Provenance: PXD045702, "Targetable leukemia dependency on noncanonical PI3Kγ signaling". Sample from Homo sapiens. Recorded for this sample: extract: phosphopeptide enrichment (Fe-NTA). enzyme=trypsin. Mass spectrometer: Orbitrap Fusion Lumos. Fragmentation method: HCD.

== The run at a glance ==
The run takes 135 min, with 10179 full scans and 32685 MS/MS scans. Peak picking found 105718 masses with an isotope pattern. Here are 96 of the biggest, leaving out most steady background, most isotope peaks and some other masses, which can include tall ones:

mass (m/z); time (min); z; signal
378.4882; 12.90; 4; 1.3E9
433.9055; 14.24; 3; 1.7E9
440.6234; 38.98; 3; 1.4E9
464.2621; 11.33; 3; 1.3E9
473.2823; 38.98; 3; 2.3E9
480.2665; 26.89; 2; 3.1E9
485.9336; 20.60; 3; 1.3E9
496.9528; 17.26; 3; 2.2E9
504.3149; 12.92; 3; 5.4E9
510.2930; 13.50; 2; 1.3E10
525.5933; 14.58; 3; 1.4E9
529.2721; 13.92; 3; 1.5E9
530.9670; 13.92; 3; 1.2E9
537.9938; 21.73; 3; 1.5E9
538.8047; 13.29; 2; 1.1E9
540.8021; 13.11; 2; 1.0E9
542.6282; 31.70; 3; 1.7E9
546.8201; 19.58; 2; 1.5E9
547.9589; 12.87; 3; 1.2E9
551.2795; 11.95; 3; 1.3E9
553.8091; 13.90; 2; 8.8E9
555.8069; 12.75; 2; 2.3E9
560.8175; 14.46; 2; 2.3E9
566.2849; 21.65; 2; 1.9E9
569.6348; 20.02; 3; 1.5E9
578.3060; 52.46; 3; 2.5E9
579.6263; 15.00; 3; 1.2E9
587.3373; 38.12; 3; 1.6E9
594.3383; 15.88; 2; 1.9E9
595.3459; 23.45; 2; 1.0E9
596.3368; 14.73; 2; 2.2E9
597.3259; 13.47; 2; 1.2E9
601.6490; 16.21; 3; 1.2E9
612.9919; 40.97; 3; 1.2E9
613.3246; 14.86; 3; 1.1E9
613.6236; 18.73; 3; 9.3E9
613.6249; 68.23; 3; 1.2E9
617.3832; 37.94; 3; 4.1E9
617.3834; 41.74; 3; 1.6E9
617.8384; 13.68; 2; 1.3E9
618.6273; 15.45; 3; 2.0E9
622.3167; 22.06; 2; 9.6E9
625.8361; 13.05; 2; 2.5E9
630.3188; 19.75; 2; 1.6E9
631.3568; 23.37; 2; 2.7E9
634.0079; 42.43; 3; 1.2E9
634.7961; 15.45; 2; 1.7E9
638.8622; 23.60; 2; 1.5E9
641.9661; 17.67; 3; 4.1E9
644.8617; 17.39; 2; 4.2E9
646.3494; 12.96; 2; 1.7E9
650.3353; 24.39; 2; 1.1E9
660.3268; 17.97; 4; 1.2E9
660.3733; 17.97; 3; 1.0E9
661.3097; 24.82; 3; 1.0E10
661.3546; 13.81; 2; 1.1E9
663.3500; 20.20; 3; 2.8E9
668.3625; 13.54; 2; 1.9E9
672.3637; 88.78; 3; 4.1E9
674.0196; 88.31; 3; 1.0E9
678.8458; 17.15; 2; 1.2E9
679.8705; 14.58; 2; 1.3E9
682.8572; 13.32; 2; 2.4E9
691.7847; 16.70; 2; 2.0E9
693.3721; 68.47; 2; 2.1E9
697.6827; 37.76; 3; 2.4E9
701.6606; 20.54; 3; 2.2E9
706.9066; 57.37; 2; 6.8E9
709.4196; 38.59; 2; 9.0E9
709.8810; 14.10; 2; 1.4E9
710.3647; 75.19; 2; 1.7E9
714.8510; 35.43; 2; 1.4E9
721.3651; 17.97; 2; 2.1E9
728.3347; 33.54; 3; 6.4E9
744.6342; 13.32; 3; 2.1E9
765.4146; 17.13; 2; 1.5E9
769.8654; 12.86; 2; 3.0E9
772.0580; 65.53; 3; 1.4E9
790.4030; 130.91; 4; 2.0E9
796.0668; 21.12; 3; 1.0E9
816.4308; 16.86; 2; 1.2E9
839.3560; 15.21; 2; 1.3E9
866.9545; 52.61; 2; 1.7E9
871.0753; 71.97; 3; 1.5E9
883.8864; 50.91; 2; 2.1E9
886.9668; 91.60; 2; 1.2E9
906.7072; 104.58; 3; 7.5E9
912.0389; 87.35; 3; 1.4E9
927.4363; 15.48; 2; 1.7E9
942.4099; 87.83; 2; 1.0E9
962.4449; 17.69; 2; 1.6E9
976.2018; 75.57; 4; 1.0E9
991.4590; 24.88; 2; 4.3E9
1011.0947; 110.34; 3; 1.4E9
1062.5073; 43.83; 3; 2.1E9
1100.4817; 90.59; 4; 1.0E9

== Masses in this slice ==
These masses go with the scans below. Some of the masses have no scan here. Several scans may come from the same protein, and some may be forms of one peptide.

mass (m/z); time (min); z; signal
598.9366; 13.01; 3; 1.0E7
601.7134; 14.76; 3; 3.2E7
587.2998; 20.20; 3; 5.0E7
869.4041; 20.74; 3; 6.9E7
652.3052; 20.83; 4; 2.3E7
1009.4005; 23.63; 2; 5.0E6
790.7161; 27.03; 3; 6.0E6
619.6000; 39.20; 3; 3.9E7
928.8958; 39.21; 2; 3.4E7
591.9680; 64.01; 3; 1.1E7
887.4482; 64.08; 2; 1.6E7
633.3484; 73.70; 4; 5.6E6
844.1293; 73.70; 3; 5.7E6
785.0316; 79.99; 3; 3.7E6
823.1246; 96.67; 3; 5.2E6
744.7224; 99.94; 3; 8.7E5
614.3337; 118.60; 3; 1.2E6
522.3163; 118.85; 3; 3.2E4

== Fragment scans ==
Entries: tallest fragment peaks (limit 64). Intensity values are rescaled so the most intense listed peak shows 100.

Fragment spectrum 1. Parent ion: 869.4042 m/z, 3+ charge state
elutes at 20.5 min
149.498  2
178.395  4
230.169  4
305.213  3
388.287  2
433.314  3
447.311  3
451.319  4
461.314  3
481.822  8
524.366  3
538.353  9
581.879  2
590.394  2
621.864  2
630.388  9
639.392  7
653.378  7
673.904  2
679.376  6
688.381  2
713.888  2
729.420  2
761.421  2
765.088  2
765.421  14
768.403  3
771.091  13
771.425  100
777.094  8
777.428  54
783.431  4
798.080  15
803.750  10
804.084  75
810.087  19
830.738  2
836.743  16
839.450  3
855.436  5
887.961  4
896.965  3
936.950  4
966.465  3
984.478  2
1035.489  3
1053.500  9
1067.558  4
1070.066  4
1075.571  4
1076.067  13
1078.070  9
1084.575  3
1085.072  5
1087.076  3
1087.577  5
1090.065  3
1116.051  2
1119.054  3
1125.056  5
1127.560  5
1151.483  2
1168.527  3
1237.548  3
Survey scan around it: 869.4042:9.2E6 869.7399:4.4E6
Fragment matches: {"y1 +K[+304.2071]": 451.319, "y2 +S": 538.353, "y3 +D": 653.378, "y4 +D": 768.403, "y5 +S": 855.436, "y6 +E": 984.478, "y7 +S[+79.9663]": 1151.483, "b1 +[+304.2071]-R": 461.314, "b2^2 +K[+304.2071]": 447.311, "y6-H2O": 966.465, "y7-H3PO4": 1053.500, "y8-H3PO4": 1168.527, "b3-H3PO4^2": 481.822, "b5-H3PO4^2": 621.864, "b6-H3PO4^2": 679.376, "precursor-H3PO4^3": 836.743, "intact tag": 305.213}
Peptide candidates:
* [+304.2071]-RK[+304.2071]S[+79.9663]LS[+79.9663]DS[+79.9663]ESDDSK[+304.2071] - 0.98

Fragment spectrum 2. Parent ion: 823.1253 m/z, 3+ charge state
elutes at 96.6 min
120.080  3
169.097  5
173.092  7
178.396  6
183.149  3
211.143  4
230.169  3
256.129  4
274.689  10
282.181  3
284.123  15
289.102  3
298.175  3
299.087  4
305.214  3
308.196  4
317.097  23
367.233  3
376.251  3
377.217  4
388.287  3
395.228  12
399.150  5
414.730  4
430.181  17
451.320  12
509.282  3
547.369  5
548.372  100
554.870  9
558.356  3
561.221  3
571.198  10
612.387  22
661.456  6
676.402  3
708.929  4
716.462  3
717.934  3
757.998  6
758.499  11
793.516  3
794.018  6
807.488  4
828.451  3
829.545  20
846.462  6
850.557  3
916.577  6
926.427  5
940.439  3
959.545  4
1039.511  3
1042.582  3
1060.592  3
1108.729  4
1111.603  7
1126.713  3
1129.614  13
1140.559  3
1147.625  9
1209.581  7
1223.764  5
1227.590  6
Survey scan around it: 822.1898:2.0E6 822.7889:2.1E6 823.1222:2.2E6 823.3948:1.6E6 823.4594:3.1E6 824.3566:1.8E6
Fragment matches: none
Peptide candidates: no confident match

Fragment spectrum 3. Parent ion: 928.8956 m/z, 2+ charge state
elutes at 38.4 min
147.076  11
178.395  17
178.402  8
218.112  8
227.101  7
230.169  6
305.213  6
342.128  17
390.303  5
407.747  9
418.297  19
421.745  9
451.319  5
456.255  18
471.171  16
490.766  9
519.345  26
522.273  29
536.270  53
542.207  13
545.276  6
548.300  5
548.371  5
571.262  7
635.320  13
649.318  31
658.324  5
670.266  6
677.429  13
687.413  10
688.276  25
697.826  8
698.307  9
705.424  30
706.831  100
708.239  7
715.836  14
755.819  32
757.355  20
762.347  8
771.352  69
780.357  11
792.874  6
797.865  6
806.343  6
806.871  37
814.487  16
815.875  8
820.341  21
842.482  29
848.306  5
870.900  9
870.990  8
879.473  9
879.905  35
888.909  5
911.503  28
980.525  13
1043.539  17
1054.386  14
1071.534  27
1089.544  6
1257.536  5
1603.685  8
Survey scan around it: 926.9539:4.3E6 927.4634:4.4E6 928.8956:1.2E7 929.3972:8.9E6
Fragment matches: {"y1 +Q": 147.076, "y2 +A": 218.112, "y6": 688.276, "y7 +C[+57.0215]": 848.306, "b1 +[+304.2071]-L": 418.297, "b2 +T": 519.345, "b3 +W": 705.424, "b4 +H": 842.482, "b8^2": 698.307, "b9^2 +D": 755.819, "b10^2 +E": 820.341, "y6-H2O": 670.266, "y9-H3PO4": 1054.386, "b3-H2O": 687.413, "b5-H3PO4": 911.503, "b6-H3PO4": 1071.534, "b6-H3PO4^2": 536.270, "b8-H3PO4^2": 649.318, "b9-H3PO4^2": 706.831, "b10-H3PO4^2": 771.352, "b11-H3PO4^2": 806.871, "a1": 390.303, "a3": 677.429, "a4": 814.487, "precursor-H3PO4^2": 879.905, "internal PE": 227.101, "internal PED": 342.128, "internal PEDE": 471.171, "internal PEDEA": 542.207, "intact tag": 305.213}
Peptide candidates:
* [+304.2071]-LTWHS[+79.9663]C[+57.0215]PEDEAQ - 0.99

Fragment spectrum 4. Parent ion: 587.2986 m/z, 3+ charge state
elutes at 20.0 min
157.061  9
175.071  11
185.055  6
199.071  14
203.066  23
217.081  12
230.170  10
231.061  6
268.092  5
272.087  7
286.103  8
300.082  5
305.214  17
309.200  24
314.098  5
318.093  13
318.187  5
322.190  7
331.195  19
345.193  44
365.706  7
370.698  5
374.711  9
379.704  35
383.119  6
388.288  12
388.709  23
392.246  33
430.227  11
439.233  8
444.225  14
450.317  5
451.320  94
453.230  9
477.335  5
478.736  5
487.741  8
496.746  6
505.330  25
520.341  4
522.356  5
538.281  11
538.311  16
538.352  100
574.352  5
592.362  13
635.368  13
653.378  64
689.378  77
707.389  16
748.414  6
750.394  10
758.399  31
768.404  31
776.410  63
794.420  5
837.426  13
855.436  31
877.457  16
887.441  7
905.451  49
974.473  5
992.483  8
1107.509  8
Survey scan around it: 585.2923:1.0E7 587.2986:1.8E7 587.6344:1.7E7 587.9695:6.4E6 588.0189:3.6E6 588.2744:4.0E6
Fragment matches: none
Peptide candidates: no reliable match

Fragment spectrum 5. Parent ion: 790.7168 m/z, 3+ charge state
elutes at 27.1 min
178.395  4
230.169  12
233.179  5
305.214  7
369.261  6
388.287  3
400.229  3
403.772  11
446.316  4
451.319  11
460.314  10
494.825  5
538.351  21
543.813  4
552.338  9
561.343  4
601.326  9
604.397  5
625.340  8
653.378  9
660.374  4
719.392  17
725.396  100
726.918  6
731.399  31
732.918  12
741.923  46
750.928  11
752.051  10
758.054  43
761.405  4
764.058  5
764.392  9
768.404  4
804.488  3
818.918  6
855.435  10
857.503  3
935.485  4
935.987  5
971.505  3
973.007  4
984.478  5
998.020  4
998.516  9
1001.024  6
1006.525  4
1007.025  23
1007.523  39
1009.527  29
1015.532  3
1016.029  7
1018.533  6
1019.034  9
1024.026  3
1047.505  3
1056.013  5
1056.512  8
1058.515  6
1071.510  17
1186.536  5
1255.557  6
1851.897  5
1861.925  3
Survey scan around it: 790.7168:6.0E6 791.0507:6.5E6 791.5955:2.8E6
Relative to scan 1, this peptide measures about 236.06 Da lighter. The peaks in common include scan 1's y1, y2, y3, y4, y5 and y6.
Fragment matches: {"y1 +K[+304.2071]": 451.319, "y2 +S": 538.351, "y3 +D": 653.378, "y4 +D": 768.404, "y5 +S": 855.435, "y6 +E": 984.478, "y7 +S": 1071.510, "y8 +D": 1186.536, "b1^2 +[+304.2071]-K[+304.2071]": 369.261, "y9-H3PO4": 1255.557, "b2-H3PO4^2": 403.772, "b3-H3PO4^2": 460.314, "b4-H3PO4^2": 543.813, "b5-H3PO4^2": 601.326, "precursor-H3PO4^3": 758.054, "intact tag": 305.214}
Peptide candidates:
* [+304.2071]-K[+304.2071]S[+79.9663]LS[+79.9663]DSESDDSK[+304.2071] - 0.99

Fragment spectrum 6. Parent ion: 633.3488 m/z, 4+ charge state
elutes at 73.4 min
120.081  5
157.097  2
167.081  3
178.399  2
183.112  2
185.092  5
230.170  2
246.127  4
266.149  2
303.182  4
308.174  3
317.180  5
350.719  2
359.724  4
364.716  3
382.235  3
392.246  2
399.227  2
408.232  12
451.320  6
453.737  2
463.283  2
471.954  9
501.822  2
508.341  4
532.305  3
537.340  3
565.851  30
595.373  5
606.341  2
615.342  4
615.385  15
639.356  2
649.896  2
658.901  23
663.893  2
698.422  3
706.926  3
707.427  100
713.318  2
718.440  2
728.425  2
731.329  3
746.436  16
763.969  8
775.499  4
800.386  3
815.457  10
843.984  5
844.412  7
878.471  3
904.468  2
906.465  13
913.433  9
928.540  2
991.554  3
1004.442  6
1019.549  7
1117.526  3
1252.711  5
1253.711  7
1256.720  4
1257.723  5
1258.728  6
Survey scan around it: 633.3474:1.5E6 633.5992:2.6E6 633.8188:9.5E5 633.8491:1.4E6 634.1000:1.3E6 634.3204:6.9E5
Fragment matches: {"y1 +K[+304.2071]": 451.320, "y4 +PQV": 775.499, "y6^2 +AR": 501.822, "y7^2 +A": 537.340, "y8^2 +G": 565.851, "y9^2 +V": 615.385, "y10^2 +S": 658.901, "y11^2 +P": 707.427, "y11^3": 471.954, "y12^2 +L": 763.969, "y13^2 +C[+57.0215]": 843.984, "b1 +[+304.2071]-S": 392.246, "b2 +A": 463.283, "b4 +S[+79.9663]T": 731.329, "b5 +L": 844.412, "b6 +C[+57.0215]": 1004.442, "b7 +L": 1117.526, "y10-H2O^2": 649.896, "y11-H2O^2": 698.422, "b3-H3PO4": 532.305, "b4-H2O": 713.318, "b5-H3PO4": 746.436, "b6-H3PO4": 906.465, "b7-H3PO4": 1019.549, "internal VG": 157.097, "internal PS-H2O": 167.081, "internal PS": 185.092}
Peptide candidates:
* [+304.2071]-SAS[+79.9663]TLC[+57.0215]LPSVGAARPQVK[+304.2071] - 0.95

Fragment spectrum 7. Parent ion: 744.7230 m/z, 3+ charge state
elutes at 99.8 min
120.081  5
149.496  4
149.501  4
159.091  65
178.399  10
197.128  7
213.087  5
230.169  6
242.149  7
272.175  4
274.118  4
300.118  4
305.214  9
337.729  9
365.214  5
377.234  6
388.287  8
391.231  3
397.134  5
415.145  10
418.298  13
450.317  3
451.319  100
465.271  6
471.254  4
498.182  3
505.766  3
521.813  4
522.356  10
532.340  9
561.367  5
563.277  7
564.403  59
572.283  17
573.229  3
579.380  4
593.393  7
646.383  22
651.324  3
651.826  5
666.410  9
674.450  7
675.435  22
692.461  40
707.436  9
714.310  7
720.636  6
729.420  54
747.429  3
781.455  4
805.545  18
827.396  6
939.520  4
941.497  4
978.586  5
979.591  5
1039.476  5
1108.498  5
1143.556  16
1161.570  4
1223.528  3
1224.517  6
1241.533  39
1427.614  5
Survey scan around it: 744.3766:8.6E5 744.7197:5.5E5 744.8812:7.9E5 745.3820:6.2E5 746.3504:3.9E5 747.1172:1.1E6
Fragment matches: {"y1 +K[+304.2071]": 451.319, "y2 +L": 564.403, "y3 +Q": 692.461, "y4 +L": 805.545, "b1 +[+304.2071]-L": 418.298, "b2 +N": 532.340, "b3 +N": 646.383, "b4 +T[+79.9663]": 827.396, "b6 +PD": 1039.476, "b8 +SD": 1241.533, "b9 +W": 1427.614, "y3-H2O": 674.450, "y3-NH3": 675.435, "b4-H3PO4": 729.420, "b6-H3PO4": 941.497, "b7-H2O": 1108.498, "b8-H3PO4": 1143.556, "b8-H2O": 1223.528, "b8-NH3": 1224.517, "internal PD": 213.087, "internal LQ": 242.149, "internal PDS": 300.118, "internal PDSD": 415.145, "internal PDSDWL": 714.310, "W immonium": 159.091, "intact tag": 305.214}
Peptide candidates:
* [+304.2071]-LNNT[+79.9663]PDSDWLQLK[+304.2071] - 0.99

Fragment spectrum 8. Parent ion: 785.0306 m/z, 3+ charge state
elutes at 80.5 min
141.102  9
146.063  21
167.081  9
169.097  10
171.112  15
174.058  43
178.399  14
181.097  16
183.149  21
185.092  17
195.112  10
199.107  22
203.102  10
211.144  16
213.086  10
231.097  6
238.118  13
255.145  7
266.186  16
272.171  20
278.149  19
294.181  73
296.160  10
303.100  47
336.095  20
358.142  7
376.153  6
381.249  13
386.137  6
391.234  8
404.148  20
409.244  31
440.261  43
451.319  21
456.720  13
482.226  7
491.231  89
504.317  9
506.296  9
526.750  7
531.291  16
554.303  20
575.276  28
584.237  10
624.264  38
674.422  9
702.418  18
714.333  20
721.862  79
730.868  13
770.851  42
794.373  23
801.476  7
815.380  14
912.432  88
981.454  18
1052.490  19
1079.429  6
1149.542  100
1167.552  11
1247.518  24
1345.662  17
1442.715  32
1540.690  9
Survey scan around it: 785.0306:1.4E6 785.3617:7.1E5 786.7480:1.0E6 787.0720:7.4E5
Fragment matches: none
Peptide candidates: no confident match

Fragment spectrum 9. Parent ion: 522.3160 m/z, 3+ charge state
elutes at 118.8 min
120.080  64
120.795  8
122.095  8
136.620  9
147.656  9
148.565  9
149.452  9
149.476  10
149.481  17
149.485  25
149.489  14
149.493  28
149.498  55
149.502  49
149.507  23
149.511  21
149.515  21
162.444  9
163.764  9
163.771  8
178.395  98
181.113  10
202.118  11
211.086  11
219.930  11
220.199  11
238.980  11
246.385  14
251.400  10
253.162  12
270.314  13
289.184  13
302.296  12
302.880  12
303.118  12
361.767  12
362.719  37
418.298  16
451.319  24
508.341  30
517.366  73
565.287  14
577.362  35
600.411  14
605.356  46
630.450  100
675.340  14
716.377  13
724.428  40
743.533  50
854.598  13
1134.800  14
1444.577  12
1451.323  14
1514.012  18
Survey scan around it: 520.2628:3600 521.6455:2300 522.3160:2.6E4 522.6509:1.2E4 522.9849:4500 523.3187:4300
Fragment matches: {"y1 +K[+304.2071]": 451.319, "y2 +G": 508.341, "y3 +S[+79.9663]": 675.340, "b1 +[+304.2071]-L": 418.298, "b2 +V": 517.366, "b3 +L": 630.450, "b4 +L": 743.533, "y3-H3PO4": 577.362, "y3-H3PO4^2": 289.184, "y4-H3PO4": 724.428, "y4-H3PO4^2": 362.719, "F immonium": 120.080}
Peptide candidates:
* [+304.2071]-LVLLFS[+79.9663]GK[+304.2071] - 0.99

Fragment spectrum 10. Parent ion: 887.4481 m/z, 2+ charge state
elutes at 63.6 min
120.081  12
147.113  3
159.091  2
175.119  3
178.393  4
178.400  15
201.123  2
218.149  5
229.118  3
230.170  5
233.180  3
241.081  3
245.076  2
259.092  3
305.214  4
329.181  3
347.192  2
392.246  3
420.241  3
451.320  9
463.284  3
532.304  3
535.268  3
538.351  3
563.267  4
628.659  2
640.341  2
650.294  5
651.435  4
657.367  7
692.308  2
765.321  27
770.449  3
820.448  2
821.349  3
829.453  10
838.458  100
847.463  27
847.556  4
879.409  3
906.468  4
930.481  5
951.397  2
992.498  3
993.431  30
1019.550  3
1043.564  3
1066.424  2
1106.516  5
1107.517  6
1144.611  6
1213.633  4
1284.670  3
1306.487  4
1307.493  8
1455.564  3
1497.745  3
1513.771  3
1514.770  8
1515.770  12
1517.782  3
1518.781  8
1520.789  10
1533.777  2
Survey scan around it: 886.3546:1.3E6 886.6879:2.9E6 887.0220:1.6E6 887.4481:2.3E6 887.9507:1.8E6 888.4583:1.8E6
Fragment matches: {"y1 +R": 175.119, "y7": 657.367, "y8 +L": 770.449, "y9 +C[+57.0215]": 930.481, "y10 +L": 1043.564, "y11 +T": 1144.611, "b1 +[+304.2071]-S": 392.246, "b2 +A": 463.284, "y7-NH3": 640.341, "y12-H3PO4": 1213.633, "y13-H3PO4": 1284.670, "b3-H3PO4": 532.304, "b6-H3PO4": 906.468, "b7-H3PO4": 1019.550, "precursor-H3PO4^2": 838.458, "intact tag": 305.214}
Peptide candidates:
* [+304.2071]-SAS[+79.9663]TLC[+57.0215]LPSVGAAR - 0.98

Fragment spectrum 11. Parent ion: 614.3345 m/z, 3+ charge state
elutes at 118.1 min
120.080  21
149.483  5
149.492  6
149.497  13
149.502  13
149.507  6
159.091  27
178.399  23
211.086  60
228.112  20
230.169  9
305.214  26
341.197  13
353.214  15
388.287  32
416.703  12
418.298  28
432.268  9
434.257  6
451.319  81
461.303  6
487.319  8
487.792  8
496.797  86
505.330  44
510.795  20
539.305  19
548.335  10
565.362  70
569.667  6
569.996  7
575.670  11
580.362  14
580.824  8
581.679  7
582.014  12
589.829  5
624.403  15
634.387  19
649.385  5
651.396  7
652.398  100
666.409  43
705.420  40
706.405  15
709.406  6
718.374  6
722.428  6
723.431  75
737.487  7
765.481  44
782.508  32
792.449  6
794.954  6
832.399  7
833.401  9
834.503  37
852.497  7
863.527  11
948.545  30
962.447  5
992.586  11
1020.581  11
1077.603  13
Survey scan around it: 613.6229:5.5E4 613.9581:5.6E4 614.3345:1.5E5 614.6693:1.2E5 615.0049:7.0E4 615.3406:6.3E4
Fragment matches: {"y1 +K[+304.2071]": 451.319, "y2 +N": 565.362, "y3 +T": 666.409, "y4 +G": 723.431, "b1 +[+304.2071]-L": 418.298, "b2 +S": 505.330, "b3 +F": 652.398, "b4 +L": 765.481, "y2-NH3": 548.335, "y3-NH3": 649.385, "y4-H2O": 705.420, "y4-NH3": 706.405, "y4-H2O^2": 353.214, "b2-H2O": 487.319, "b3-H2O": 634.387, "b5-H3PO4": 834.503, "b6-H3PO4": 1020.581, "b7-H3PO4": 1077.603, "a3": 624.403, "a4": 737.487, "precursor-H3PO4^3": 581.679, "F immonium": 120.080, "W immonium": 159.091, "intact tag": 305.214, "precursor-H3PO4^3 M+1": 582.014}
Peptide candidates:
* [+304.2071]-LSFLS[+79.9663]WGTNK[+304.2071] - 0.99

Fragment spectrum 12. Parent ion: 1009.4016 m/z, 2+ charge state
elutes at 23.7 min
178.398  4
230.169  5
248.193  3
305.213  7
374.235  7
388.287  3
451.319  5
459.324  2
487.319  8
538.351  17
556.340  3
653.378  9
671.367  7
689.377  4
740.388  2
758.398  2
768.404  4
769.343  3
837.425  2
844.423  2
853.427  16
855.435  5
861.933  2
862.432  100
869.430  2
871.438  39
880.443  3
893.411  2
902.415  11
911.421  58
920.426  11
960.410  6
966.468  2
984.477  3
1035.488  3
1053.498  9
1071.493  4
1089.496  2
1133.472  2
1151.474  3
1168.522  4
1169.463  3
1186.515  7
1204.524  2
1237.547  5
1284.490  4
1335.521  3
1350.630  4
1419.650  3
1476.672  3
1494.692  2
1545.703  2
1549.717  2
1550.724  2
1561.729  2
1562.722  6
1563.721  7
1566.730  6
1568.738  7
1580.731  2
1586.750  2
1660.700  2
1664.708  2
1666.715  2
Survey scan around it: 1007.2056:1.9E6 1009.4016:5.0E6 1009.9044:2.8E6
Compared with scan 5, the neutral mass is about 352.34 Da lighter. Recurring here: that scan's y1, y2, y3, y4, y5 and y6.
Fragment matches: {"y1 +K[+304.2071]": 451.319, "y2 +S": 538.351, "y3 +D": 653.378, "y4 +D": 768.404, "y5 +S": 855.435, "y6 +E": 984.477, "y7 +S[+79.9663]": 1151.474, "y5-H2O": 837.425, "y6-H2O": 966.468, "y7-H3PO4": 1053.498, "y7-H2O": 1133.472, "y8-H3PO4": 1168.522, "y9-H3PO4": 1335.521, "b2-H3PO4": 487.319, "b4-H3PO4": 769.343, "precursor-H3PO4^2": 960.410, "intact tag": 305.213}
Peptide candidates:
* [+304.2071]-S[+79.9663]LS[+79.9663]DS[+79.9663]ESDDSK[+304.2071] - 0.98

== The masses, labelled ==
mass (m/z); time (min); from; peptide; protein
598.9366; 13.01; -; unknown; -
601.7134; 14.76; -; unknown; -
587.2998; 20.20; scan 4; unknown; -
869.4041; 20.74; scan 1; [+304.2071]-RK[+304.2071]S[+79.9663]LS[+79.9663]DS[+79.9663]ESDDSK[+304.2071]; CBX3
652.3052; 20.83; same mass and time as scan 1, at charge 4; [+304.2071]-RK[+304.2071]S[+79.9663]LS[+79.9663]DS[+79.9663]ESDDSK[+304.2071]; CBX3
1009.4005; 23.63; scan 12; [+304.2071]-S[+79.9663]LS[+79.9663]DS[+79.9663]ESDDSK[+304.2071]; CBX3
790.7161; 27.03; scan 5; [+304.2071]-K[+304.2071]S[+79.9663]LS[+79.9663]DSESDDSK[+304.2071]; CBX3
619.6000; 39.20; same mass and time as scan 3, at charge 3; [+304.2071]-LTWHS[+79.9663]C[+57.0215]PEDEAQ; CBX3
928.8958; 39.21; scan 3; [+304.2071]-LTWHS[+79.9663]C[+57.0215]PEDEAQ; CBX3
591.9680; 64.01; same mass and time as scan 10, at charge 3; [+304.2071]-SAS[+79.9663]TLC[+57.0215]LPSVGAAR; RHPN2 (or a close relative)
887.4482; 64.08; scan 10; [+304.2071]-SAS[+79.9663]TLC[+57.0215]LPSVGAAR; RHPN2 (or a close relative)
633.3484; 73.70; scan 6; [+304.2071]-SAS[+79.9663]TLC[+57.0215]LPSVGAARPQVK[+304.2071]; RHPN2 (or a close relative)
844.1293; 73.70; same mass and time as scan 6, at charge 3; [+304.2071]-SAS[+79.9663]TLC[+57.0215]LPSVGAARPQVK[+304.2071]; RHPN2 (or a close relative)
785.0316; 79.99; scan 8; unknown; -
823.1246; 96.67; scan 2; unknown; -
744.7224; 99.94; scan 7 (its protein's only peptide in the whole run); [+304.2071]-LNNT[+79.9663]PDSDWLQLK[+304.2071]; SLC39A10 (rests on one peptide)
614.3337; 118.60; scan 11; [+304.2071]-LSFLS[+79.9663]WGTNK[+304.2071]; RHPN2 (or a close relative)
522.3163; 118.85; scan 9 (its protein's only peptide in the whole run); [+304.2071]-LVLLFS[+79.9663]GK[+304.2071]; PMVK (rests on one peptide)

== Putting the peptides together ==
- Scans 1, 3, 5 and 12: 4 peptides of Chromobox protein homolog 3 (CBX3, Q13185). These scans cover residues 91-103 and 172-183 of its 183 residues.
- Scans 6, 10 and 11: 3 peptides of Rhophilin-2 (RHPN2, Q8IUC4). These scans cover residues 638-647 and 652-669 of its 686 residues. Each could also come from a close relative.